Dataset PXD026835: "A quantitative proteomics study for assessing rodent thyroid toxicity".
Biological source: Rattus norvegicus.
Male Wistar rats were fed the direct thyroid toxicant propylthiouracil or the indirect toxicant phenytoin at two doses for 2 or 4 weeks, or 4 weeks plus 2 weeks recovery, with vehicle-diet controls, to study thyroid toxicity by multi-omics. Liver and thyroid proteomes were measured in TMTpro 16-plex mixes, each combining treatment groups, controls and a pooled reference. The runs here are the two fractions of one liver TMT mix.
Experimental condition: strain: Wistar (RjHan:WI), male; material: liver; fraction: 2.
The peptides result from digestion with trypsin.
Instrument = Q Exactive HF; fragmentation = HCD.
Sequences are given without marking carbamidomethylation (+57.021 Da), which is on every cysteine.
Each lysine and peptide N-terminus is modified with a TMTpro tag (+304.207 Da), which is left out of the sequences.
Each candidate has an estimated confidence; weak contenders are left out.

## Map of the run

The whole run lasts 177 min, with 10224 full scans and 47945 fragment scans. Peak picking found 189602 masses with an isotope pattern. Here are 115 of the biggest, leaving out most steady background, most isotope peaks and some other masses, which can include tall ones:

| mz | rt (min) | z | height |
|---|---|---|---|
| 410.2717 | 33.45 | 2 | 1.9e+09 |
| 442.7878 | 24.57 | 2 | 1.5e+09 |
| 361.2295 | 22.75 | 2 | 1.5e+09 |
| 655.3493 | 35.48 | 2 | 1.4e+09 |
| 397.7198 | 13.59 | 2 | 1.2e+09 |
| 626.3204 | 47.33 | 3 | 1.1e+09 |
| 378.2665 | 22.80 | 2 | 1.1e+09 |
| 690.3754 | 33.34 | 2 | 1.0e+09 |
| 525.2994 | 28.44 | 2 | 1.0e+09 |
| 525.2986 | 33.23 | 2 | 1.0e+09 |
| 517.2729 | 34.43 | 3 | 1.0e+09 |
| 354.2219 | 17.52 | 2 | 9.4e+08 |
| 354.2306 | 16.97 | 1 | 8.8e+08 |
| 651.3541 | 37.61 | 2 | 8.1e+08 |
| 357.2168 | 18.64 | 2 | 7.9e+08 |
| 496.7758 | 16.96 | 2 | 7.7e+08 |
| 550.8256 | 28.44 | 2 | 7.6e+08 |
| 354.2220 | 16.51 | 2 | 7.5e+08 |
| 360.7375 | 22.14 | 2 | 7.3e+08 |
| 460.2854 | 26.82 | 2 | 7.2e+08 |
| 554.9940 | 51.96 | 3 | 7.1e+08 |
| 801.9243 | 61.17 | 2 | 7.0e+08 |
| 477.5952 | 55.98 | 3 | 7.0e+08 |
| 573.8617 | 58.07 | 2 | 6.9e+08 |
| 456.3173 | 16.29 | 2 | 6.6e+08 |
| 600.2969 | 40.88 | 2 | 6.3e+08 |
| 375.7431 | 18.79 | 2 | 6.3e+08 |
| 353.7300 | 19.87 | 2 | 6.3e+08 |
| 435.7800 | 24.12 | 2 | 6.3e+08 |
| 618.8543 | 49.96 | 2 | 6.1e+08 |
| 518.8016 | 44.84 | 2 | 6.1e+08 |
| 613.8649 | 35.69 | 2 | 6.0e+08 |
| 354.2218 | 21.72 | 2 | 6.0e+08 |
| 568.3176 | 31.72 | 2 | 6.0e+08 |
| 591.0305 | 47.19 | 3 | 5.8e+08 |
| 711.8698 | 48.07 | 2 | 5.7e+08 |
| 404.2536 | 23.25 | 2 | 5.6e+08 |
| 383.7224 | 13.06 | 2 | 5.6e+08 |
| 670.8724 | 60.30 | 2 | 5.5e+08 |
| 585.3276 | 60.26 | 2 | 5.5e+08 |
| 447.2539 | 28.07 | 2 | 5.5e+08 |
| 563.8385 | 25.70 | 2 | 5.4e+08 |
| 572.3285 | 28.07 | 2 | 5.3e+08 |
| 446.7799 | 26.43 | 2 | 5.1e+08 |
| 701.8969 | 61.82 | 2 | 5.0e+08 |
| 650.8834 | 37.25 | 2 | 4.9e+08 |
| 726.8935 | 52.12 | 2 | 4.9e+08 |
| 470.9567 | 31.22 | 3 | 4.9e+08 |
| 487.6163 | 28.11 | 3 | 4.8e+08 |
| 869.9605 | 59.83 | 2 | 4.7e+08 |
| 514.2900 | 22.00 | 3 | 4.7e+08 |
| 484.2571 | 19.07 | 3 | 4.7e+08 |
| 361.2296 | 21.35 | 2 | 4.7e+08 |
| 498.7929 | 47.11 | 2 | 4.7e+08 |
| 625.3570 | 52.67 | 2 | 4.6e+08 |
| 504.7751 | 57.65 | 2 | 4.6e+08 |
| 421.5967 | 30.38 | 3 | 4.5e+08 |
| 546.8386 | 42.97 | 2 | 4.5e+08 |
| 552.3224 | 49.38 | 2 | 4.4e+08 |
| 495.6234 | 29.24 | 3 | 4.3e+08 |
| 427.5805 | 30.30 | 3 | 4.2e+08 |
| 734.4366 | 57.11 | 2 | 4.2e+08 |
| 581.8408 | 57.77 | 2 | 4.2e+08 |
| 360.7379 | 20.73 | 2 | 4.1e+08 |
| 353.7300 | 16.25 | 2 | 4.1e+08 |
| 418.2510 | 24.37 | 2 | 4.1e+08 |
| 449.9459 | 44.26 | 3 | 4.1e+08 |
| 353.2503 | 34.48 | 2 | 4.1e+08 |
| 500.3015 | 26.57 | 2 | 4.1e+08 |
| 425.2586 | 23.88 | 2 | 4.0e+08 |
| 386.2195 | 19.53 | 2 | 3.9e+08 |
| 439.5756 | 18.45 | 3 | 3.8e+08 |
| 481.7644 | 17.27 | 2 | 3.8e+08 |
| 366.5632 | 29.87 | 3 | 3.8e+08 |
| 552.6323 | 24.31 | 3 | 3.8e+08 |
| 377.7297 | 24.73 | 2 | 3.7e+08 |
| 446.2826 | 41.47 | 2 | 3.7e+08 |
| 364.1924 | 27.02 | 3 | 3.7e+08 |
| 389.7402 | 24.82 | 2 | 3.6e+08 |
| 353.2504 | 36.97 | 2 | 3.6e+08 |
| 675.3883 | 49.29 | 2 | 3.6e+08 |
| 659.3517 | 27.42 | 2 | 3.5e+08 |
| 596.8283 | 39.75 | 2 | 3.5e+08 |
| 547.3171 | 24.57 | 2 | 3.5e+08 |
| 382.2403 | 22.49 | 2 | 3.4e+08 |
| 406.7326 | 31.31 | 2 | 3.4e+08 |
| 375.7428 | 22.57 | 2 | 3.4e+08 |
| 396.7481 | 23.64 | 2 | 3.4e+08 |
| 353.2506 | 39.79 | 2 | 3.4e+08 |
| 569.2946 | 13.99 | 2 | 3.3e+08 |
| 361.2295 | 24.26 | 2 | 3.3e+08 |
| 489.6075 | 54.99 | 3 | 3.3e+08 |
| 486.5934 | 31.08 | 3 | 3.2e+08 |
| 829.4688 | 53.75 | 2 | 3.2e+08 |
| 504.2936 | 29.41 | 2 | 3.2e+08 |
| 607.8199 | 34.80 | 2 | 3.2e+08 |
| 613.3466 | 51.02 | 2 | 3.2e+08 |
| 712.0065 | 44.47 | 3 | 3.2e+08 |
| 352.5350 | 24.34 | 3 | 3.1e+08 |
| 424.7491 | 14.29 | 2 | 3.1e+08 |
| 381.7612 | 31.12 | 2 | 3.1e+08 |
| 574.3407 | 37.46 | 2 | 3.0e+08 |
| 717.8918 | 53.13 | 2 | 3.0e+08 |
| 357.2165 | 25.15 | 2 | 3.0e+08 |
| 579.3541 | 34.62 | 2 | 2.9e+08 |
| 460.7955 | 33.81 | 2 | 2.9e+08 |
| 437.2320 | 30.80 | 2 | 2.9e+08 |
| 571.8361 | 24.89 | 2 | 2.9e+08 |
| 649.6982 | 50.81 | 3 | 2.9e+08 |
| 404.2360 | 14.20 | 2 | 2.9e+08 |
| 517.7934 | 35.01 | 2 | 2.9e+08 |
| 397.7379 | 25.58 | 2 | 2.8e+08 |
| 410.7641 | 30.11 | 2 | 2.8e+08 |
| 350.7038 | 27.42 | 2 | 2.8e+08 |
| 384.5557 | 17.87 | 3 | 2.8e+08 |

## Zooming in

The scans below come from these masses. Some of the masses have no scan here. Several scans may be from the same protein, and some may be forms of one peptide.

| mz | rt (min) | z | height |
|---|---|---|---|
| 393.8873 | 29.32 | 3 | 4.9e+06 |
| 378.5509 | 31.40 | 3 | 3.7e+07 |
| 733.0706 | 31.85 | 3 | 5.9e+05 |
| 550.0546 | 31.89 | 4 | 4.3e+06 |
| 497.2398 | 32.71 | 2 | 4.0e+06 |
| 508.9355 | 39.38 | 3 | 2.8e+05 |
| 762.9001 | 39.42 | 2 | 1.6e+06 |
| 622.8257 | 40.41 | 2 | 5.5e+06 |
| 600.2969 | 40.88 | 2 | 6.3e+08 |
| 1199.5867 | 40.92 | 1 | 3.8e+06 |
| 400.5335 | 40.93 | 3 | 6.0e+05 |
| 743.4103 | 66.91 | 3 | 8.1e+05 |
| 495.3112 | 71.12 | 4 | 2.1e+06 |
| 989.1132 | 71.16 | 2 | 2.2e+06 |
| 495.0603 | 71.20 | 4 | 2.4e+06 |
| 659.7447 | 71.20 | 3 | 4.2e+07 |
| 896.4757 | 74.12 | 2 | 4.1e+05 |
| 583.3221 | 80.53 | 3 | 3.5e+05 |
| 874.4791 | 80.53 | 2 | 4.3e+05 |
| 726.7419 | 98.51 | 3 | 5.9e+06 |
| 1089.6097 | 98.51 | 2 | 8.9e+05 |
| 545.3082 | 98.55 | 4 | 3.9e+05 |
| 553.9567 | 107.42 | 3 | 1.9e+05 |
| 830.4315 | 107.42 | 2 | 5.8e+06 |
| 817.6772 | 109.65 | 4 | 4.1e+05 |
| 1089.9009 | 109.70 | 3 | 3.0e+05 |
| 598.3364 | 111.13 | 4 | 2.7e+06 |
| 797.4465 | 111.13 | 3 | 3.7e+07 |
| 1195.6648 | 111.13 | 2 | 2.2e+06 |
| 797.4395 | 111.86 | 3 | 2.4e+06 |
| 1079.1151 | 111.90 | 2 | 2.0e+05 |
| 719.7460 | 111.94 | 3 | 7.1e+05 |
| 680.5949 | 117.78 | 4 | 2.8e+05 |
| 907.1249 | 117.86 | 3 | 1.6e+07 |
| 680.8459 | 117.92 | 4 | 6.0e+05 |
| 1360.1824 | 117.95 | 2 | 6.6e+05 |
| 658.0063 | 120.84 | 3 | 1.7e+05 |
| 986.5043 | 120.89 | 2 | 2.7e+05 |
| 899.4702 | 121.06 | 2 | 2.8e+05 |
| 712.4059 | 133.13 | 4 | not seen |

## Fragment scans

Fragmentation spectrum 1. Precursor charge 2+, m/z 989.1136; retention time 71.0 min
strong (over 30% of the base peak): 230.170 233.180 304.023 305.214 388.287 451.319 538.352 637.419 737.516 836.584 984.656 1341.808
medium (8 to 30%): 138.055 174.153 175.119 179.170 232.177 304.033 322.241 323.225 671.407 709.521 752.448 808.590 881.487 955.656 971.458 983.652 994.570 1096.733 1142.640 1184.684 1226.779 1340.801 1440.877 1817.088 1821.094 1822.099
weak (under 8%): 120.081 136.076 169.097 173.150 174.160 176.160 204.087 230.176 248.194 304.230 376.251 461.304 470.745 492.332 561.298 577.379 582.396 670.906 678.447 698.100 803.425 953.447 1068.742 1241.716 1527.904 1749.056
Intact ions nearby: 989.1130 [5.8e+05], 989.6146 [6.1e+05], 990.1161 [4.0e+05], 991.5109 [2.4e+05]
Putative IDs:
1. KVFIEDVSK (99%)
Protein: Argininosuccinate synthase (Ass1, P09034)
Assignments:
| m/z | ion |
|---|---|
| 451.319 | y1 |
| 538.352 | y2 |
| 637.419 | y3 |
| 752.448 | y4 |
| 881.487 | y5 |
| 994.570 | y6 |
| 737.516 | b1 |
| 836.584 | b2 |
| 983.652 | b3 |
| 1096.733 | b4 |
| 1340.801 | b6 |
| 670.906 | b6 2+ |
| 709.521 | a1 |
| 808.590 | a2 |
| 955.656 | a3 |
| 1068.742 | a4 |
| 120.081 | imm F |
| 305.214 | intact tag |
| 984.656 | b3 isotope |

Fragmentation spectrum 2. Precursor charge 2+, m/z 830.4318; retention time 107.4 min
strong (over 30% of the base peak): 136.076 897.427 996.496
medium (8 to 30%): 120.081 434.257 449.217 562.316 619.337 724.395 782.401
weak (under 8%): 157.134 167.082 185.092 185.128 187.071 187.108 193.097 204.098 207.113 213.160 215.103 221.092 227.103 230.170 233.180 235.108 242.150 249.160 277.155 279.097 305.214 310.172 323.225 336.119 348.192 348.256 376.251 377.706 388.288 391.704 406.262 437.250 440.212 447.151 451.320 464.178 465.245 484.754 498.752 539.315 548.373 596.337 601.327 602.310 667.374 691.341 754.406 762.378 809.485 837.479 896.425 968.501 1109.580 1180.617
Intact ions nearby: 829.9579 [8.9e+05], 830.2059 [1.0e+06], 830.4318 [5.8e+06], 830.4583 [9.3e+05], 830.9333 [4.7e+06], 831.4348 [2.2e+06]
Putative IDs:
1. EQGYDVIAYLAN (99%)
Protein: Argininosuccinate synthase (Ass1, P09034)
Assignments:
| m/z | ion |
|---|---|
| 204.098 | y2 |
| 434.257 | b1 |
| 562.316 | b2 |
| 619.337 | b3 |
| 782.401 | b4 |
| 897.427 | b5 |
| 996.496 | b6 |
| 1109.580 | b7 |
| 1180.617 | b8 |
| 187.071 | y2-NH3 |
| 601.327 | b3-H2O |
| 602.310 | b3-NH3 |
| 406.262 | a1 |
| 754.406 | a4 |
| 968.501 | a6 |
| 157.134 | internal IA-CO |
| 185.128 | internal IA |
| 187.108 | internal DV-CO |
| 193.097 | internal GY-CO |
| 207.113 | internal AY-CO |
| 213.160 | internal VI |
| 215.103 | internal DV |
| 221.092 | internal GY |
| 235.108 | internal AY |
| 249.160 | internal YL-CO |
| 277.155 | internal YL |
| 279.097 | internal YD |
| 336.119 | internal GYD |
| 348.192 | internal IAY |
| 464.178 | internal QGYD |
| 136.076 | imm Y |
| 305.214 | intact tag |

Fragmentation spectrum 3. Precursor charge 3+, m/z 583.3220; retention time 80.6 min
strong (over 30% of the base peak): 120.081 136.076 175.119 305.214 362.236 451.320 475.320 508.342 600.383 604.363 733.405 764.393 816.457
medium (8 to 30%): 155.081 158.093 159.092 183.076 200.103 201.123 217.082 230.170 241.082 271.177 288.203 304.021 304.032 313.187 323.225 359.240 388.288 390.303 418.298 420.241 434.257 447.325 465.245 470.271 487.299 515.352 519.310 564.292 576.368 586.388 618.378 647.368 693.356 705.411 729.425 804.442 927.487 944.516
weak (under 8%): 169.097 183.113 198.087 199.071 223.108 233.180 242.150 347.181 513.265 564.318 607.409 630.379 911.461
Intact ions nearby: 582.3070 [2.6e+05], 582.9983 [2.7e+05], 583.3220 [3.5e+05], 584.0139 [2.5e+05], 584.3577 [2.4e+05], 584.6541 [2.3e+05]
Putative IDs:
1. GLEEAQSEIQALR (99%)
Protein: C-type lectin domain family 4 member F (Clec4f, P10716)
Assignments:
| m/z | ion |
|---|---|
| 175.119 | y1 |
| 288.203 | y2 |
| 359.240 | y3 |
| 487.299 | y4 |
| 600.383 | y5 |
| 729.425 | y6 |
| 816.457 | y7 |
| 944.516 | y8 |
| 362.236 | b1 |
| 475.320 | b2 |
| 604.363 | b3 |
| 733.405 | b4 |
| 804.442 | b5 |
| 158.093 | y1-NH3 |
| 271.177 | y2-NH3 |
| 470.271 | y4-NH3 |
| 927.487 | y8-NH3 |
| 564.292 | y10-NH3 2+ |
| 447.325 | a2 |
| 576.368 | a3 |
| 705.411 | a4 |
| 199.071 | internal SE-H2O |
| 200.103 | internal AQ |
| 217.082 | internal SE |
| 242.150 | internal IQ |
| 313.187 | internal IQA |
| 305.214 | intact tag |

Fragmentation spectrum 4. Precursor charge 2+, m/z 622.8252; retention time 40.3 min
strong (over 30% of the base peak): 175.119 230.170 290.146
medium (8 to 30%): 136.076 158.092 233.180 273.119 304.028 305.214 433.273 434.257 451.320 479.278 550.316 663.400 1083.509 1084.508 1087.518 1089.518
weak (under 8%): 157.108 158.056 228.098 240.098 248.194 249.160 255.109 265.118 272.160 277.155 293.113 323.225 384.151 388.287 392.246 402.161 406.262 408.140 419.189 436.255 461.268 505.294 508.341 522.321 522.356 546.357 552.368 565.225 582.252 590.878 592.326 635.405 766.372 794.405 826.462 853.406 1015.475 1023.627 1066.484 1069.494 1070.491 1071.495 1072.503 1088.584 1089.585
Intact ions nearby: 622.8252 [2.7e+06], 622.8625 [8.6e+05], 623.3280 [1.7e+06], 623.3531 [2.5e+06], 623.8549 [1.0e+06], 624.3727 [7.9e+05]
Putative IDs:
1. SSALYEDR (99%)
Protein: Argininosuccinate synthase (Ass1, P09034)
Assignments:
| m/z | ion |
|---|---|
| 175.119 | y1 |
| 290.146 | y2 |
| 419.189 | y3 |
| 582.252 | y4 |
| 766.372 | y6 |
| 853.406 | y7 |
| 392.246 | b1 |
| 479.278 | b2 |
| 550.316 | b3 |
| 663.400 | b4 |
| 826.462 | b5 |
| 157.108 | y1-H2O |
| 158.092 | y1-NH3 |
| 273.119 | y2-NH3 |
| 402.161 | y3-NH3 |
| 565.225 | y4-NH3 |
| 461.268 | b2-H2O |
| 522.321 | a3 |
| 635.405 | a4 |
| 249.160 | internal LY-CO |
| 265.118 | internal YE-CO |
| 272.160 | internal SAL |
| 277.155 | internal LY |
| 293.113 | internal YE |
| 408.140 | internal YED |
| 136.076 | imm Y |
| 305.214 | intact tag |

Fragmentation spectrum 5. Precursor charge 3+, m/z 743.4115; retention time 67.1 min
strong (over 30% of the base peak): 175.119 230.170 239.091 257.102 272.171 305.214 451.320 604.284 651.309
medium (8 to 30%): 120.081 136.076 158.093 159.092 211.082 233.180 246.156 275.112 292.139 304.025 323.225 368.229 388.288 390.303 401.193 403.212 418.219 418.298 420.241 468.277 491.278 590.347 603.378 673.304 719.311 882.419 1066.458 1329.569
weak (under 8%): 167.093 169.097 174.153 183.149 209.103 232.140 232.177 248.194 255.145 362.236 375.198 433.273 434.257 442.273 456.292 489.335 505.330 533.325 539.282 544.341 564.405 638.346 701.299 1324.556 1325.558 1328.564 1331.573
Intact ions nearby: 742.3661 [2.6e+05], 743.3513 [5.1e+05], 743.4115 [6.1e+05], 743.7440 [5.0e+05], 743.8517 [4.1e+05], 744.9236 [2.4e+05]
Putative IDs:
1. LANIGQKEDFEEAR (99%)
Protein: Argininosuccinate synthase (Ass1, P09034)
Assignments:
| m/z | ion |
|---|---|
| 175.119 | y1 |
| 246.156 | y2 |
| 375.198 | y3 |
| 651.309 | y5 |
| 418.298 | b1 |
| 489.335 | b2 |
| 603.378 | b3 |
| 158.093 | y1-NH3 |
| 390.303 | a1 |
| 120.081 | imm F |
| 305.214 | intact tag |

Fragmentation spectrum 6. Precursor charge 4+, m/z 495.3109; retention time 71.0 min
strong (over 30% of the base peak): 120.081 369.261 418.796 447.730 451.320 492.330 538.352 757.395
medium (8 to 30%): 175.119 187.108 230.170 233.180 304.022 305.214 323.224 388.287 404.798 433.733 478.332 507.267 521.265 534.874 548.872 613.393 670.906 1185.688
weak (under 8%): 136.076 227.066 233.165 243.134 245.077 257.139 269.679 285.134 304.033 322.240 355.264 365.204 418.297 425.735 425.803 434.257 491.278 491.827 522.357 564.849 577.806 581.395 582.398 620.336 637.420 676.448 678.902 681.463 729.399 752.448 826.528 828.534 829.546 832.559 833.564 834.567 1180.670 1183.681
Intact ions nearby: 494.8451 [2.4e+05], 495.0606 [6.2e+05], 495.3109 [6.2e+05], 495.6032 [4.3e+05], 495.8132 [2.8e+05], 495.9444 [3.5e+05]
Putative IDs:
1. KVFIEDVSK at M+1 (99%)
Protein: Argininosuccinate synthase (Ass1, P09034)
Assignments:
| m/z | ion |
|---|---|
| 451.320 | y1 |
| 538.352 | y2 |
| 269.679 | y2 2+ |
| 637.420 | y3 |
| 752.448 | y4 |
| 369.261 | b1 2+ |
| 418.796 | b2 2+ |
| 492.330 | b3 2+ |
| 548.872 | b4 2+ |
| 613.393 | b5 2+ |
| 670.906 | b6 2+ |
| 187.108 | internal VS |
| 227.066 | internal ED-H2O |
| 243.134 | internal IE |
| 245.077 | internal ED |
| 120.081 | imm F |
| 305.214 | intact tag |

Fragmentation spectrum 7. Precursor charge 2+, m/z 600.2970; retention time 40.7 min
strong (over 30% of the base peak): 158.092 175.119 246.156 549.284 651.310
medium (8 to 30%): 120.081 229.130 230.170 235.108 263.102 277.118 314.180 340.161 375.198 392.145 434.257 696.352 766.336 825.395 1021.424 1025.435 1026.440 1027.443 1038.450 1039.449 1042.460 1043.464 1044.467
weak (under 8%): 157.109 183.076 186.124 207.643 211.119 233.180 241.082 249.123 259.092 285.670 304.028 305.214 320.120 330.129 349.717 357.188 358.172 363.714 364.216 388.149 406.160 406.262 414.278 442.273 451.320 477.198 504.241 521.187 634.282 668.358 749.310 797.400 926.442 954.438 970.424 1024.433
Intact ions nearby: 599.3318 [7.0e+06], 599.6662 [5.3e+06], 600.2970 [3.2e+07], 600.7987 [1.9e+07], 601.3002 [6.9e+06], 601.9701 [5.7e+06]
Relative to scan 5, the neutral mass is about 1028.63 Da lighter. Shared peaks include scan 5's y1, y2, y3 and y5.
Putative IDs:
1. EDFEEAR (99%)
Protein: Argininosuccinate synthase (Ass1, P09034)
Assignments:
| m/z | ion |
|---|---|
| 175.119 | y1 |
| 246.156 | y2 |
| 375.198 | y3 |
| 504.241 | y4 |
| 651.310 | y5 |
| 766.336 | y6 |
| 434.257 | b1 |
| 549.284 | b2 |
| 696.352 | b3 |
| 825.395 | b4 |
| 954.438 | b5 |
| 157.109 | y1-H2O |
| 158.092 | y1-NH3 |
| 229.130 | y2-NH3 |
| 357.188 | y3-H2O |
| 358.172 | y3-NH3 |
| 634.282 | y5-NH3 |
| 749.310 | y6-NH3 |
| 406.262 | a1 |
| 668.358 | a3 |
| 797.400 | a4 |
| 926.442 | a5 |
| 235.108 | internal DF-CO |
| 241.082 | internal EE-H2O |
| 249.123 | internal FE-CO |
| 259.092 | internal EE |
| 263.102 | internal DF |
| 277.118 | internal FE |
| 330.129 | internal EEA |
| 388.149 | internal FEE-H2O |
| 392.145 | internal DFE |
| 406.160 | internal FEE |
| 477.198 | internal FEEA |
| 521.187 | internal DFEE |
| 120.081 | imm F |
| 305.214 | intact tag |

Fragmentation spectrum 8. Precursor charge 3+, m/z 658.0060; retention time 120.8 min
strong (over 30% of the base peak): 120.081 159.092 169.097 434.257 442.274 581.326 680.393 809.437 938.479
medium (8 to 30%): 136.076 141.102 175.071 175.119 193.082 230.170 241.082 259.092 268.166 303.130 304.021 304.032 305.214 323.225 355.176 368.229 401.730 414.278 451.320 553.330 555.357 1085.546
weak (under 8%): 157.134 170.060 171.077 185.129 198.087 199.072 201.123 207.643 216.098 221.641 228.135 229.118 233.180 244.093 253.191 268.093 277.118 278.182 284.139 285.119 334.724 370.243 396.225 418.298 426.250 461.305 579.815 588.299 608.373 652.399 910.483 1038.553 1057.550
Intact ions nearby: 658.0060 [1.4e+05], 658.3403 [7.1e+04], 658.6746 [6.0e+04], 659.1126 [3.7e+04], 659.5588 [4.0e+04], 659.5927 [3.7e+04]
Putative IDs:
1. EFVEEFIWPAVQSS (99%)
Protein: Argininosuccinate synthase (Ass1, P09034)
Assignments:
| m/z | ion |
|---|---|
| 193.082 | y2 |
| 588.299 | y6 |
| 434.257 | b1 |
| 581.326 | b2 |
| 680.393 | b3 |
| 809.437 | b4 |
| 938.479 | b5 |
| 1085.546 | b6 |
| 175.071 | y2-H2O |
| 303.130 | y3-H2O |
| 553.330 | a2 |
| 652.399 | a3 |
| 910.483 | a5 |
| 1057.550 | a6 |
| 141.102 | internal PA-CO |
| 169.097 | internal PA |
| 198.087 | internal QS-H2O |
| 201.123 | internal VE-CO |
| 216.098 | internal QS |
| 228.135 | internal VQ |
| 229.118 | internal VE |
| 241.082 | internal EE-H2O |
| 259.092 | internal EE |
| 268.166 | internal PAV |
| 277.118 | internal EF |
| 284.139 | internal WP |
| 355.176 | internal WPA |
| 396.225 | internal PAVQ |
| 120.081 | imm F |
| 159.092 | imm W |
| 305.214 | intact tag |

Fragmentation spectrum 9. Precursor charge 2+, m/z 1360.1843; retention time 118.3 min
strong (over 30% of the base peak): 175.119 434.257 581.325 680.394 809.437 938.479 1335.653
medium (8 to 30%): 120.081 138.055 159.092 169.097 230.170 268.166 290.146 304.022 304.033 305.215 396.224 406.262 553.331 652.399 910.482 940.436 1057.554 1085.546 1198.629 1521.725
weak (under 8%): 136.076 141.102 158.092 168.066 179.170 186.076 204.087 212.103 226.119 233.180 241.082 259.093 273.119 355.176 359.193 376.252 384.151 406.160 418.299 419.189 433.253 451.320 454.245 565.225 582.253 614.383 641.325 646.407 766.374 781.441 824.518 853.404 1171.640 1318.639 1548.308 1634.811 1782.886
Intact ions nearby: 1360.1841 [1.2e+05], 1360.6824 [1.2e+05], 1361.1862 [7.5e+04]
Compared with scan 8, this peptide measures about 747.36 Da heavier. The peaks in common include that scan's b1, b2, b3, b4, b5 and b6. Shifted by that mass: that scan's y2 to 940.436 (y8 here), y6 to 1335.653 (y12 here).
Putative IDs:
1. EFVEEFIWPAVQSSALYEDR (99%)
Protein: Argininosuccinate synthase (Ass1, P09034)
Assignments:
| m/z | ion |
|---|---|
| 175.119 | y1 |
| 290.146 | y2 |
| 419.189 | y3 |
| 582.253 | y4 |
| 766.374 | y6 |
| 853.404 | y7 |
| 940.436 | y8 |
| 1335.653 | y12 |
| 1521.725 | y13 |
| 1634.811 | y14 |
| 434.257 | b1 |
| 581.325 | b2 |
| 680.394 | b3 |
| 809.437 | b4 |
| 938.479 | b5 |
| 1085.546 | b6 |
| 1198.629 | b7 |
| 158.092 | y1-NH3 |
| 273.119 | y2-NH3 |
| 565.225 | y4-NH3 |
| 1318.639 | y12-NH3 |
| 406.262 | a1 |
| 553.331 | a2 |
| 652.399 | a3 |
| 781.441 | a4 |
| 910.482 | a5 |
| 1057.554 | a6 |
| 141.102 | internal PA-CO |
| 169.097 | internal PA |
| 241.082 | internal EE-H2O |
| 259.093 | internal EE |
| 268.166 | internal PAV |
| 355.176 | internal WPA |
| 359.193 | internal SSAL |
| 396.224 | internal PAVQ |
| 406.160 | internal EEF |
| 454.245 | internal WPAV |
| 120.081 | imm F |
| 136.076 | imm Y |
| 159.092 | imm W |
| 305.215 | intact tag |

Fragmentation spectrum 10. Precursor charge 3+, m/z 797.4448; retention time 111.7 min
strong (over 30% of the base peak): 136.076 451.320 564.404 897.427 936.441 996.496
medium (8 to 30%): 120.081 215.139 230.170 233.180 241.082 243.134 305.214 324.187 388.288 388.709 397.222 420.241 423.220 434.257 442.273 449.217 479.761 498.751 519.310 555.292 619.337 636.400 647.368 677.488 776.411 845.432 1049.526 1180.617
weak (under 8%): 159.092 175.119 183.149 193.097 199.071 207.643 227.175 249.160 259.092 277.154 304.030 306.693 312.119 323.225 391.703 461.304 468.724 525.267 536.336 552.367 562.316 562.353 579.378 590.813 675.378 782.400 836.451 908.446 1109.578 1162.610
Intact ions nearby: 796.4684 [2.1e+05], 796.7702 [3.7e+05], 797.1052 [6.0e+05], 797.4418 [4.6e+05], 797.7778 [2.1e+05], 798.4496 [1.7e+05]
Compared with scan 2, the neutral mass is about 730.46 Da heavier. Shared peaks include that scan's b1, b2, b3, b4, b5, b6, b7 and b8.
Putative IDs:
1. EQGYDVIAYLANIGQK (99%)
Protein: Argininosuccinate synthase (Ass1, P09034)
Assignments:
| m/z | ion |
|---|---|
| 451.320 | y1 |
| 579.378 | y2 |
| 636.400 | y3 |
| 434.257 | b1 |
| 562.316 | b2 |
| 619.337 | b3 |
| 782.400 | b4 |
| 897.427 | b5 |
| 996.496 | b6 |
| 1109.578 | b7 |
| 1180.617 | b8 |
| 562.353 | y2-NH3 |
| 1162.610 | b8-H2O |
| 136.076 | imm Y |
| 305.214 | intact tag |

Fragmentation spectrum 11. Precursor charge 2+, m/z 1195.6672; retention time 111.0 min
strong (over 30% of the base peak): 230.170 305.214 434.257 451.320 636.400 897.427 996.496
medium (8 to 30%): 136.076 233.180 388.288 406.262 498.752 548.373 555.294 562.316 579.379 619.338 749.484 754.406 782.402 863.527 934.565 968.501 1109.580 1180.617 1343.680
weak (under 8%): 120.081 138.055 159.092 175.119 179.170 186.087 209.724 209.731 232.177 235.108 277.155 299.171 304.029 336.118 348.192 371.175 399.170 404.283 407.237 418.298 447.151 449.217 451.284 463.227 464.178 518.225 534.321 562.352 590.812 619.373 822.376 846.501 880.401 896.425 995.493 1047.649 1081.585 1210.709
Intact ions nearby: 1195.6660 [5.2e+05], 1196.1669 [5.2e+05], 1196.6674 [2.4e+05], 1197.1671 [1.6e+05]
Same neutral mass as scan 10, at another charge. Shared peaks include that scan's b4, b5, b6, b7, b8, y1, y2 and y3.
Putative IDs:
1. EQGYDVIAYLANIGQK (99%)
Protein: Argininosuccinate synthase (Ass1, P09034)
Assignments:
| m/z | ion |
|---|---|
| 451.320 | y1 |
| 579.379 | y2 |
| 636.400 | y3 |
| 749.484 | y4 |
| 863.527 | y5 |
| 934.565 | y6 |
| 1047.649 | y7 |
| 1210.709 | y8 |
| 434.257 | b1 |
| 562.316 | b2 |
| 619.338 | b3 |
| 782.402 | b4 |
| 897.427 | b5 |
| 996.496 | b6 |
| 1109.580 | b7 |
| 1180.617 | b8 |
| 1343.680 | b9 |
| 562.352 | y2-NH3 |
| 619.373 | y3-NH3 |
| 846.501 | y5-NH3 |
| 880.401 | b5-NH3 |
| 406.262 | a1 |
| 534.321 | a2 |
| 754.406 | a4 |
| 968.501 | a6 |
| 1081.585 | a7 |
| 186.087 | internal QG |
| 235.108 | internal AY |
| 277.155 | internal YL |
| 299.171 | internal LAN |
| 336.118 | internal GYD |
| 348.192 | internal IAY |
| 464.178 | internal QGYD |
| 136.076 | imm Y |
| 305.214 | intact tag |

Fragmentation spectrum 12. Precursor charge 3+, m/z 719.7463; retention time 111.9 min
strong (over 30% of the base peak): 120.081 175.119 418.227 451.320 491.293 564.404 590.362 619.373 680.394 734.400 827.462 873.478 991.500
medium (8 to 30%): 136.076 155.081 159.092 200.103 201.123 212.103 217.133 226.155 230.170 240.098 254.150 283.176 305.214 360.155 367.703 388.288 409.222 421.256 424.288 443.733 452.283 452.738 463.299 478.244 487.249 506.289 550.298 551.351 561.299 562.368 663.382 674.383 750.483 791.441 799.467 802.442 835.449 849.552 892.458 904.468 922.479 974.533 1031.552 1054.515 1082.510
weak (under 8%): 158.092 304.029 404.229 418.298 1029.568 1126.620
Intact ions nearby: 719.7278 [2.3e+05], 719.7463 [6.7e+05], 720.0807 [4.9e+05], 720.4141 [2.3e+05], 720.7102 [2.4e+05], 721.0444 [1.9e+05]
Putative IDs:
1. SGGLDTSCILVWLK (99%)
Protein: Argininosuccinate synthase (Ass1, P09034)
Assignments:
| m/z | ion |
|---|---|
| 451.320 | y1 |
| 564.404 | y2 |
| 750.483 | y3 |
| 849.552 | y4 |
| 506.289 | b3 |
| 619.373 | b4 |
| 734.400 | b5 |
| 835.449 | b6 |
| 922.479 | b7 |
| 1082.510 | b8 |
| 904.468 | b7-H2O |
| 1054.515 | a8 |
| 159.092 | imm W |
| 305.214 | intact tag |

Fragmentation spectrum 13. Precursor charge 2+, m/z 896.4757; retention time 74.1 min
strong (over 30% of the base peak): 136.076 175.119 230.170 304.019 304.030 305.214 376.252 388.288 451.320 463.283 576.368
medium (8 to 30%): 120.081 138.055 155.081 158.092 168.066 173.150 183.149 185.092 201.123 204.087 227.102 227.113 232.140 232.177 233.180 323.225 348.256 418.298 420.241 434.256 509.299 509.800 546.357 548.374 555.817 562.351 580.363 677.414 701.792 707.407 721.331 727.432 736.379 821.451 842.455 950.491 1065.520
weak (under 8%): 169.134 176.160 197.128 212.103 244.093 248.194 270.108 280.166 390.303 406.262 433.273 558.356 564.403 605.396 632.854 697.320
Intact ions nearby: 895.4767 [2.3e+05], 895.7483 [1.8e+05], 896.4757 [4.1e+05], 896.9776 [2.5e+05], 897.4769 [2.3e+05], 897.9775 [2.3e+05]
Putative IDs:
1. ASLMNEDFEK (99%)
Protein: Protein kinase C and casein kinase substrate in neurons 2 protein (Pacsin2, Q9QY17)
Assignments:
| m/z | ion |
|---|---|
| 451.320 | y1 |
| 580.363 | y2 |
| 727.432 | y3 |
| 842.455 | y4 |
| 376.252 | b1 |
| 463.283 | b2 |
| 576.368 | b3 |
| 707.407 | b4 |
| 821.451 | b5 |
| 950.491 | b6 |
| 1065.520 | b7 |
| 562.351 | y2-H2O |
| 558.356 | b3-H2O |
| 348.256 | a1 |
| 548.374 | a3 |
| 120.081 | imm F |
| 305.214 | intact tag |

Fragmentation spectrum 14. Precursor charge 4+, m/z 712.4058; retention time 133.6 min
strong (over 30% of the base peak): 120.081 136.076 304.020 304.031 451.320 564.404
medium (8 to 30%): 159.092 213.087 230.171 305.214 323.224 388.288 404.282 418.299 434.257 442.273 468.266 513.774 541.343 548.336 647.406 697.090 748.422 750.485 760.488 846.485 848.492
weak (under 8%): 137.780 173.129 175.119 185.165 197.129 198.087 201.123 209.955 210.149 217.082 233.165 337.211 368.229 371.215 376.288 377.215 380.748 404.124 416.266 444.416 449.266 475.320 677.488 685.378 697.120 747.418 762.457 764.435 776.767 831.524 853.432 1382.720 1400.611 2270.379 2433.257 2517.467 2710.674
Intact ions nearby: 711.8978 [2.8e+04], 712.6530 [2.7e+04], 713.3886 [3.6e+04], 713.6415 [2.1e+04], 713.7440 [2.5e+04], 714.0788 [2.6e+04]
Compared with scan 12, the neutral mass is about 689.38 Da heavier. The peaks in common include scan 12's y1, y2 and y3.
Putative IDs:
1. GSVVLAYSGGLDTSCILVWLK (90%)
Protein: Argininosuccinate synthase (Ass1, P09034)
Assignments:
| m/z | ion |
|---|---|
| 451.320 | y1 |
| 564.404 | y2 |
| 750.485 | y3 |
| 449.266 | b2 |
| 548.336 | b3 |
| 647.406 | b4 |
| 760.488 | b5 |
| 831.524 | b6 |
| 136.076 | imm Y |
| 159.092 | imm W |
| 305.214 | intact tag |

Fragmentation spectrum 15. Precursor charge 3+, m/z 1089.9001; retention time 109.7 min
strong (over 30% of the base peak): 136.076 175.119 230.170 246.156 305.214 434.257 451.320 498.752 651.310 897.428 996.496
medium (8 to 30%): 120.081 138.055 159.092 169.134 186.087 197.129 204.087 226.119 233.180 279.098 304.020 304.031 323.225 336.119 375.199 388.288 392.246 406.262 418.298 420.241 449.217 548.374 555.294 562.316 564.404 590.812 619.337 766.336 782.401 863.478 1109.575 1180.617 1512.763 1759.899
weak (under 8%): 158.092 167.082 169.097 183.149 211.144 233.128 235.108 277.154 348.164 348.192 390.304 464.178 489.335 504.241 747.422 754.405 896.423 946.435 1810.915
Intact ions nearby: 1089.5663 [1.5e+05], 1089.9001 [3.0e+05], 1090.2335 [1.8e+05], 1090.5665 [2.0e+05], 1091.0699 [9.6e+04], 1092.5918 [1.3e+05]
Putative IDs:
1. EQGYDVIAYLANIGQKEDFEEAR at M+1 (99%)
Protein: Argininosuccinate synthase (Ass1, P09034)
Assignments:
| m/z | ion |
|---|---|
| 175.119 | y1 |
| 246.156 | y2 |
| 375.199 | y3 |
| 504.241 | y4 |
| 651.310 | y5 |
| 766.336 | y6 |
| 1512.763 | y10 |
| 1810.915 | y13 |
| 434.257 | b1 |
| 562.316 | b2 |
| 619.337 | b3 |
| 782.401 | b4 |
| 897.428 | b5 |
| 996.496 | b6 |
| 1109.575 | b7 |
| 1180.617 | b8 |
| 158.092 | y1-NH3 |
| 406.262 | a1 |
| 754.405 | a4 |
| 186.087 | internal QG |
| 235.108 | internal AY |
| 277.154 | internal YL |
| 279.098 | internal YD |
| 336.119 | internal GYD |
| 348.192 | internal IAY |
| 464.178 | internal QGYD |
| 120.081 | imm F |
| 136.076 | imm Y |
| 305.214 | intact tag |

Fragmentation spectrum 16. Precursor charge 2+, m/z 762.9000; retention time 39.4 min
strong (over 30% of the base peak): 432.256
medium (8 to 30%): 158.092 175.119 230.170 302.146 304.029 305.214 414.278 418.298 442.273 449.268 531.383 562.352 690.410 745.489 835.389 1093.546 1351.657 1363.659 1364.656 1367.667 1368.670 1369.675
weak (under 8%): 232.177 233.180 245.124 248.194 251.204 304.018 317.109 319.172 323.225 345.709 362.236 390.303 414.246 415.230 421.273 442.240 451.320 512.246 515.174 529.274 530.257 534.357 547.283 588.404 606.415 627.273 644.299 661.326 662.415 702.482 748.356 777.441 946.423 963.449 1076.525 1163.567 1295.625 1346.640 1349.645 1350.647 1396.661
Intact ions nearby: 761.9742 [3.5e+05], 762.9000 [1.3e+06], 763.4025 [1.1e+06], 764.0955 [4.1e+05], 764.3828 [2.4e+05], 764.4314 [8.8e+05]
Putative IDs:
1. GSLQSSNDLGSR (99%)
Protein: C-type lectin domain family 4 member F (Clec4f, P10716)
Assignments:
| m/z | ion |
|---|---|
| 175.119 | y1 |
| 319.172 | y3 |
| 432.256 | y4 |
| 547.283 | y5 |
| 661.326 | y6 |
| 748.356 | y7 |
| 835.389 | y8 |
| 963.449 | y9 |
| 1076.525 | y10 |
| 1163.567 | y11 |
| 362.236 | b1 |
| 449.268 | b2 |
| 562.352 | b3 |
| 690.410 | b4 |
| 777.441 | b5 |
| 1093.546 | b8 |
| 158.092 | y1-NH3 |
| 245.124 | y2-NH3 |
| 302.146 | y3-NH3 |
| 414.246 | y4-H2O |
| 415.230 | y4-NH3 |
| 529.274 | y5-H2O |
| 530.257 | y5-NH3 |
| 644.299 | y6-NH3 |
| 946.423 | y9-NH3 |
| 421.273 | a2 |
| 534.357 | a3 |
| 662.415 | a4 |
| 317.109 | internal SND |
| 305.214 | intact tag |

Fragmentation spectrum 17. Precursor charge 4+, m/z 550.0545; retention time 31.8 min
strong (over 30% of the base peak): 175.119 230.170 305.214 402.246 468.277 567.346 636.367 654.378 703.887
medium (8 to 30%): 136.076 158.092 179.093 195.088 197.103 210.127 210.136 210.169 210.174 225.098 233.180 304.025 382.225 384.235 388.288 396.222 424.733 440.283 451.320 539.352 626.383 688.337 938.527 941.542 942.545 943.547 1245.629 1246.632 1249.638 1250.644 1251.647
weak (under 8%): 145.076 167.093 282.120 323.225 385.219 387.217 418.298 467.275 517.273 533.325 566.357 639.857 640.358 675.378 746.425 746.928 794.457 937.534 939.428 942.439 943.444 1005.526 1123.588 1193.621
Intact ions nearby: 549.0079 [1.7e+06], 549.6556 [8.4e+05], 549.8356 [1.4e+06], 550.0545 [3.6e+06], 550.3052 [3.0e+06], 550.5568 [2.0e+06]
Putative IDs:
1. YVSHGATGKGNDQVR (99%)
Protein: Argininosuccinate synthase (Ass1, P09034)
Assignments:
| m/z | ion |
|---|---|
| 175.119 | y1 |
| 402.246 | y3 |
| 517.273 | y4 |
| 688.337 | y6 |
| 639.857 | y9 2+ |
| 675.378 | y10 2+ |
| 703.887 | y11 2+ |
| 468.277 | b1 |
| 567.346 | b2 |
| 654.378 | b3 |
| 396.222 | b4 2+ |
| 424.733 | b5 2+ |
| 158.092 | y1-NH3 |
| 384.235 | y3-H2O |
| 385.219 | y3-NH3 |
| 636.367 | b3-H2O |
| 387.217 | b4-H2O 2+ |
| 746.425 | b9-H2O 2+ |
| 746.928 | b9-NH3 2+ |
| 440.283 | a1 |
| 539.352 | a2 |
| 626.383 | a3 |
| 167.093 | internal HG-CO |
| 195.088 | internal HG |
| 197.103 | internal SH-CO |
| 225.098 | internal SH |
| 282.120 | internal SHG |
| 136.076 | imm Y |
| 305.214 | intact tag |
| 640.358 | y9 2+ isotope |

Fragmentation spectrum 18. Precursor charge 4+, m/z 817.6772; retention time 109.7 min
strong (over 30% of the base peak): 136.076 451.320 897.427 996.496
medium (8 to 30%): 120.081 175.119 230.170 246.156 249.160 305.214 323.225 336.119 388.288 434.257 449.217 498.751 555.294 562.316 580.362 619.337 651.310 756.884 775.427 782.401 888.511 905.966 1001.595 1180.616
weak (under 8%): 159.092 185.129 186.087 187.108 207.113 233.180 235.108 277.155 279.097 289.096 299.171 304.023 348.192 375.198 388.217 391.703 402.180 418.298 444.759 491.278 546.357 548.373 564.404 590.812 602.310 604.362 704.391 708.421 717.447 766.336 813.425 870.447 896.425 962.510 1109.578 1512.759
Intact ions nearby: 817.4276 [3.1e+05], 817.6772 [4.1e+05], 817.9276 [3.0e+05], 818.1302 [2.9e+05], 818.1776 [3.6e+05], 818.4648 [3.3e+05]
Putative IDs:
1. EQGYDVIAYLANIGQKEDFEEAR at M+1 (99%)
Protein: Argininosuccinate synthase (Ass1, P09034)
Assignments:
| m/z | ion |
|---|---|
| 175.119 | y1 |
| 246.156 | y2 |
| 375.198 | y3 |
| 651.310 | y5 |
| 766.336 | y6 |
| 1512.759 | y10 |
| 756.884 | y10 2+ |
| 813.425 | y11 2+ |
| 870.447 | y12 2+ |
| 905.966 | y13 2+ |
| 962.510 | y14 2+ |
| 434.257 | b1 |
| 562.316 | b2 |
| 619.337 | b3 |
| 782.401 | b4 |
| 897.427 | b5 |
| 996.496 | b6 |
| 1109.578 | b7 |
| 1180.616 | b8 |
| 602.310 | b3-NH3 |
| 185.129 | internal IA |
| 186.087 | internal QG |
| 207.113 | internal AY-CO |
| 235.108 | internal AY |
| 249.160 | internal YL-CO |
| 277.155 | internal YL |
| 279.097 | internal YD |
| 299.171 | internal LAN |
| 336.119 | internal GYD |
| 348.192 | internal IAY |
| 120.081 | imm F |
| 136.076 | imm Y |
| 305.214 | intact tag |

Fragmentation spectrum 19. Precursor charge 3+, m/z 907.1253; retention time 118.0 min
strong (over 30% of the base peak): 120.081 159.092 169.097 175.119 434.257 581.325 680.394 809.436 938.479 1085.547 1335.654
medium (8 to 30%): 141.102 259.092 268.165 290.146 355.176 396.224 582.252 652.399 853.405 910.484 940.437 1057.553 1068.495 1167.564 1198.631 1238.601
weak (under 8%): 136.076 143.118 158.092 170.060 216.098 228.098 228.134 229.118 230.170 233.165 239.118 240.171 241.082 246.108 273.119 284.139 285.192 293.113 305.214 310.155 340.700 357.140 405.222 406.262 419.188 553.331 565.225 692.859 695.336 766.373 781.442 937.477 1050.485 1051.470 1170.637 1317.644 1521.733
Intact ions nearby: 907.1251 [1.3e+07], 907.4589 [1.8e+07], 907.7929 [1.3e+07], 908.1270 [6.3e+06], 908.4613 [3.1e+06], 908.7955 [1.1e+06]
Same neutral mass as scan 9, in a different charge state and at about the same time. Recurring here: scan 9's y2, y3, y4, y6, y7, y8, y12 and y13.
Putative IDs:
1. EFVEEFIWPAVQSSALYEDR (99%)
Protein: Argininosuccinate synthase (Ass1, P09034)
Assignments:
| m/z | ion |
|---|---|
| 175.119 | y1 |
| 290.146 | y2 |
| 419.188 | y3 |
| 582.252 | y4 |
| 695.336 | y5 |
| 766.373 | y6 |
| 853.405 | y7 |
| 940.437 | y8 |
| 1068.495 | y9 |
| 1167.564 | y10 |
| 1238.601 | y11 |
| 1335.654 | y12 |
| 1521.733 | y13 |
| 434.257 | b1 |
| 581.325 | b2 |
| 680.394 | b3 |
| 809.436 | b4 |
| 938.479 | b5 |
| 1085.547 | b6 |
| 1198.631 | b7 |
| 158.092 | y1-NH3 |
| 273.119 | y2-NH3 |
| 565.225 | y4-NH3 |
| 1050.485 | y9-H2O |
| 1051.470 | y9-NH3 |
| 1317.644 | y12-H2O |
| 406.262 | a1 |
| 553.331 | a2 |
| 652.399 | a3 |
| 781.442 | a4 |
| 910.484 | a5 |
| 1057.553 | a6 |
| 1170.637 | a7 |
| 141.102 | internal PA-CO |
| 169.097 | internal PA |
| 216.098 | internal QS |
| 228.098 | internal SSA-H2O |
| 228.134 | internal VQ |
| 229.118 | internal VE |
| 241.082 | internal EE-H2O |
| 246.108 | internal SSA |
| 259.092 | internal EE |
| 268.165 | internal PAV |
| 284.139 | internal WP |
| 293.113 | internal YE |
| 355.176 | internal WPA |
| 396.224 | internal PAVQ |
| 120.081 | imm F |
| 136.076 | imm Y |
| 159.092 | imm W |
| 305.214 | intact tag |

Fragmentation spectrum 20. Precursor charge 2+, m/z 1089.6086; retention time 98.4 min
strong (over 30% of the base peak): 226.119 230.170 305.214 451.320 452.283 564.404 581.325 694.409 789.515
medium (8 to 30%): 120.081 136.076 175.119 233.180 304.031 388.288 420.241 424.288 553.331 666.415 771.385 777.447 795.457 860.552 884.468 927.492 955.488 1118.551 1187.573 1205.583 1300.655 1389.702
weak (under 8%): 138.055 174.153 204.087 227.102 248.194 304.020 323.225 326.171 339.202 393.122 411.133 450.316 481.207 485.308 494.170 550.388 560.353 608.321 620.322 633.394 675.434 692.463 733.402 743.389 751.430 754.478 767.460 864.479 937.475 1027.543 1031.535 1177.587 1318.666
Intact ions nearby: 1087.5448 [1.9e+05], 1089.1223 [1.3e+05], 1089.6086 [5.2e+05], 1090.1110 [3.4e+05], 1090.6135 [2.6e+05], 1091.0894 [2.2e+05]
Putative IDs:
1. FELTCYSLAPQIK (99%)
Protein: Argininosuccinate synthase (Ass1, P09034)
Assignments:
| m/z | ion |
|---|---|
| 451.320 | y1 |
| 564.404 | y2 |
| 692.463 | y3 |
| 789.515 | y4 |
| 860.552 | y5 |
| 452.283 | b1 |
| 581.325 | b2 |
| 694.409 | b3 |
| 795.457 | b4 |
| 955.488 | b5 |
| 1118.551 | b6 |
| 1205.583 | b7 |
| 1318.666 | b8 |
| 1389.702 | b9 |
| 675.434 | y3-NH3 |
| 777.447 | b4-H2O |
| 937.475 | b5-H2O |
| 1187.573 | b7-H2O |
| 1300.655 | b8-H2O |
| 424.288 | a1 |
| 553.331 | a2 |
| 666.415 | a3 |
| 767.460 | a4 |
| 927.492 | a5 |
| 1177.587 | a7 |
| 226.119 | internal PQ |
| 339.202 | internal PQI |
| 393.122 | internal CYS-H2O |
| 411.133 | internal CYS |
| 120.081 | imm F |
| 136.076 | imm Y |
| 305.214 | intact tag |

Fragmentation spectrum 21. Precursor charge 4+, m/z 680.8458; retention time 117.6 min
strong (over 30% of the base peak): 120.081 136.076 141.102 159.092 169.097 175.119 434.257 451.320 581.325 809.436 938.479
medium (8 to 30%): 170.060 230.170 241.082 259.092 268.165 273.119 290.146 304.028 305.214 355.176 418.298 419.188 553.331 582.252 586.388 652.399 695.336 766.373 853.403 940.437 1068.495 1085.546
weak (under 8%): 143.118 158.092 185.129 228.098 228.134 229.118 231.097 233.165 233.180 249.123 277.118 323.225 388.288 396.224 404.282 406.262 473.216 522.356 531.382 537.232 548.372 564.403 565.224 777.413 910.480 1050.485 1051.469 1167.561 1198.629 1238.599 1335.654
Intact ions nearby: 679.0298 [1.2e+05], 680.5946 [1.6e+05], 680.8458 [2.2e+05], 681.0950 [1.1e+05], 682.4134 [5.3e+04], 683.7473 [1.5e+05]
Putative IDs:
1. EFVEEFIWPAVQSSALYEDR at M+1 (99%)
Protein: Argininosuccinate synthase (Ass1, P09034)
Assignments:
| m/z | ion |
|---|---|
| 175.119 | y1 |
| 290.146 | y2 |
| 419.188 | y3 |
| 582.252 | y4 |
| 695.336 | y5 |
| 766.373 | y6 |
| 853.403 | y7 |
| 940.437 | y8 |
| 1068.495 | y9 |
| 1167.561 | y10 |
| 1238.599 | y11 |
| 1335.654 | y12 |
| 434.257 | b1 |
| 581.325 | b2 |
| 809.436 | b4 |
| 938.479 | b5 |
| 1085.546 | b6 |
| 1198.629 | b7 |
| 158.092 | y1-NH3 |
| 273.119 | y2-NH3 |
| 565.224 | y4-NH3 |
| 1050.485 | y9-H2O |
| 1051.469 | y9-NH3 |
| 406.262 | a1 |
| 553.331 | a2 |
| 652.399 | a3 |
| 910.480 | a5 |
| 141.102 | internal PA-CO |
| 169.097 | internal PA |
| 185.129 | internal AL |
| 228.134 | internal VQ |
| 229.118 | internal VE |
| 231.097 | internal EE-CO |
| 241.082 | internal EE-H2O |
| 249.123 | internal EF-CO |
| 259.092 | internal EE |
| 268.165 | internal PAV |
| 277.118 | internal EF |
| 355.176 | internal WPA |
| 396.224 | internal PAVQ |
| 120.081 | imm F |
| 136.076 | imm Y |
| 159.092 | imm W |
| 305.214 | intact tag |

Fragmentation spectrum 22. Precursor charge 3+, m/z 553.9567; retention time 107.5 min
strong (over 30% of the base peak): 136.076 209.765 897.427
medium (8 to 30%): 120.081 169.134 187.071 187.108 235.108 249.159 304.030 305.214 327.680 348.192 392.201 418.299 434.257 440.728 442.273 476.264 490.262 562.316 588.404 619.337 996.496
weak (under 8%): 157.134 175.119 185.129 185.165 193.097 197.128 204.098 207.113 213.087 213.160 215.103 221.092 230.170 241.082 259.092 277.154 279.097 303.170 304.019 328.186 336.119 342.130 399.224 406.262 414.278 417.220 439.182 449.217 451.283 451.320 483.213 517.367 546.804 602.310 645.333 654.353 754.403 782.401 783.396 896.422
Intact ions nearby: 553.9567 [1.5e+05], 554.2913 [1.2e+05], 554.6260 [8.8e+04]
The same neutral mass as scan 2, at another charge and at about the same time. The peaks in common include that scan's b1, b2, b3, b4, b5, b6 and y2.
Putative IDs:
1. EQGYDVIAYLAN (99%)
Protein: Argininosuccinate synthase (Ass1, P09034)
Assignments:
| m/z | ion |
|---|---|
| 204.098 | y2 |
| 434.257 | b1 |
| 562.316 | b2 |
| 619.337 | b3 |
| 782.401 | b4 |
| 897.427 | b5 |
| 996.496 | b6 |
| 187.071 | y2-NH3 |
| 602.310 | b3-NH3 |
| 406.262 | a1 |
| 754.403 | a4 |
| 328.186 | internal DVI |
| 336.119 | internal GYD |
| 348.192 | internal IAY |
| 399.224 | internal DVIA |
| 136.076 | imm Y |
| 305.214 | intact tag |

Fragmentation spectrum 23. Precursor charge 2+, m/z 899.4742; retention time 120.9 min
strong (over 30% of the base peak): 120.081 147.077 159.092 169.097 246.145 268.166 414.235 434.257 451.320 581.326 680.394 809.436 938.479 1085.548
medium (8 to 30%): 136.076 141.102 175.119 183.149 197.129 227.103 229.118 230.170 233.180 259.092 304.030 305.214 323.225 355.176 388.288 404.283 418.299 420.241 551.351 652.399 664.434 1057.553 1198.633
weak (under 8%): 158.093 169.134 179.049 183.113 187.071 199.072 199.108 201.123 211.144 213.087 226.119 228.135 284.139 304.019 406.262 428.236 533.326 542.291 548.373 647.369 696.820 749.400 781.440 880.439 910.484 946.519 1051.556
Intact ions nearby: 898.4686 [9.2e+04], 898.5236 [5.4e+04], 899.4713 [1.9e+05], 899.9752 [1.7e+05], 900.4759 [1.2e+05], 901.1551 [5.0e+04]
Against scan 8, the neutral mass is about 174.06 Da lighter. The peaks in common include scan 8's b1, b2, b3, b4, b5 and b6. Shifted by that mass: that scan's y6 to 414.235 (y4 here).
Putative IDs:
1. EFVEEFIWPAVQ (99%)
Protein: Argininosuccinate synthase (Ass1, P09034)
Assignments:
| m/z | ion |
|---|---|
| 147.077 | y1 |
| 246.145 | y2 |
| 414.235 | y4 |
| 434.257 | b1 |
| 581.326 | b2 |
| 680.394 | b3 |
| 809.436 | b4 |
| 938.479 | b5 |
| 1085.548 | b6 |
| 1198.633 | b7 |
| 228.135 | y2-H2O |
| 229.118 | y2-NH3 |
| 406.262 | a1 |
| 652.399 | a3 |
| 781.440 | a4 |
| 910.484 | a5 |
| 1057.553 | a6 |
| 141.102 | internal PA-CO |
| 169.097 | internal PA |
| 259.092 | internal EE |
| 268.166 | internal PAV |
| 284.139 | internal WP |
| 355.176 | internal WPA |
| 120.081 | imm F |
| 159.092 | imm W |
| 305.214 | intact tag |

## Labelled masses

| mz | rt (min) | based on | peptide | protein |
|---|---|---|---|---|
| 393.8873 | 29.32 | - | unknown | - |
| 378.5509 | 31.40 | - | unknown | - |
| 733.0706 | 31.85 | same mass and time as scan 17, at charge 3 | YVSHGATGKGNDQVR | Ass1 |
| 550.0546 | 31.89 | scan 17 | YVSHGATGKGNDQVR | Ass1 |
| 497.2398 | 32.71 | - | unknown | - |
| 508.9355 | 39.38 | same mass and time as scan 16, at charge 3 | GSLQSSNDLGSR | Clec4f |
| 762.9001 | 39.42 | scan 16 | GSLQSSNDLGSR | Clec4f |
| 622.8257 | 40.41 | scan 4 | SSALYEDR | Ass1 |
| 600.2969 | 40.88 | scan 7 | EDFEEAR | Ass1 |
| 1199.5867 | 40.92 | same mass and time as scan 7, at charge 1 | EDFEEAR | Ass1 |
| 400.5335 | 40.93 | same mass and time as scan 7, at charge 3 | EDFEEAR | Ass1 |
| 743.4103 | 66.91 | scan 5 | LANIGQKEDFEEAR | Ass1 |
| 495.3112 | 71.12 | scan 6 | KVFIEDVSK at M+1 | Ass1 |
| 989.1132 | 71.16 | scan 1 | KVFIEDVSK | Ass1 |
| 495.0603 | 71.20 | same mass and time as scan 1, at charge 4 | KVFIEDVSK | Ass1 |
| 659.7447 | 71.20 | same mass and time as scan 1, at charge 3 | KVFIEDVSK | Ass1 |
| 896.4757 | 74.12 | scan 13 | ASLMNEDFEK | Pacsin2 |
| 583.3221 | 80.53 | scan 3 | GLEEAQSEIQALR | Clec4f |
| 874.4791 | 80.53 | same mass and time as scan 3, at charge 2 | GLEEAQSEIQALR | Clec4f |
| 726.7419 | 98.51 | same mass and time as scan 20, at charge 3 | FELTCYSLAPQIK | Ass1 |
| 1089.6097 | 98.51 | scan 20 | FELTCYSLAPQIK | Ass1 |
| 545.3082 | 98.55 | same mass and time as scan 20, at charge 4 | FELTCYSLAPQIK | Ass1 |
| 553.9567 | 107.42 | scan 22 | EQGYDVIAYLAN | Ass1 |
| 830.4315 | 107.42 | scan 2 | EQGYDVIAYLAN | Ass1 |
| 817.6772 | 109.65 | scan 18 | EQGYDVIAYLANIGQKEDFEEAR at M+1 | Ass1 |
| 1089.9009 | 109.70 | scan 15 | EQGYDVIAYLANIGQKEDFEEAR at M+1 | Ass1 |
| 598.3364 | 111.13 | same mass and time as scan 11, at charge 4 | EQGYDVIAYLANIGQK | Ass1 |
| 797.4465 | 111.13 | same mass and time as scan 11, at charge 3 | EQGYDVIAYLANIGQK | Ass1 |
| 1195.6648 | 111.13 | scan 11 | EQGYDVIAYLANIGQK | Ass1 |
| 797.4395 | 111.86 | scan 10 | EQGYDVIAYLANIGQK | Ass1 |
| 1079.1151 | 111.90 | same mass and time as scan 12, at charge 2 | SGGLDTSCILVWLK | Ass1 |
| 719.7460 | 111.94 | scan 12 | SGGLDTSCILVWLK | Ass1 |
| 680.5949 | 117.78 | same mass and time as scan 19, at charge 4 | EFVEEFIWPAVQSSALYEDR | Ass1 |
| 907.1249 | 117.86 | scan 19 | EFVEEFIWPAVQSSALYEDR | Ass1 |
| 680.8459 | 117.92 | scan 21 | EFVEEFIWPAVQSSALYEDR at M+1 | Ass1 |
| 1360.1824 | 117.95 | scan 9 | EFVEEFIWPAVQSSALYEDR | Ass1 |
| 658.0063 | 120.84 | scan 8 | EFVEEFIWPAVQSS | Ass1 |
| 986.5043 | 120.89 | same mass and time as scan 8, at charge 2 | EFVEEFIWPAVQSS | Ass1 |
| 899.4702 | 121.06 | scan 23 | EFVEEFIWPAVQ | Ass1 |
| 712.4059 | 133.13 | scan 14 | GSVVLAYSGGLDTSCILVWLK | Ass1 |

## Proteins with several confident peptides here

- Scans 1, 2, 4, 5, 6, 7, 8, 9, 10, 11, 12, 14, 15, 17, 18, 19, 20, 21, 22 and 23: 14 peptides of Argininosuccinate synthase (Ass1, P09034). These scans cover residues 5-48, 58-86 and 113-140 of its 412 residues.
- Scans 3 and 16: 2 peptides of C-type lectin domain family 4 member F (Clec4f, P10716). These scans cover residues 220-244 of its 550 residues.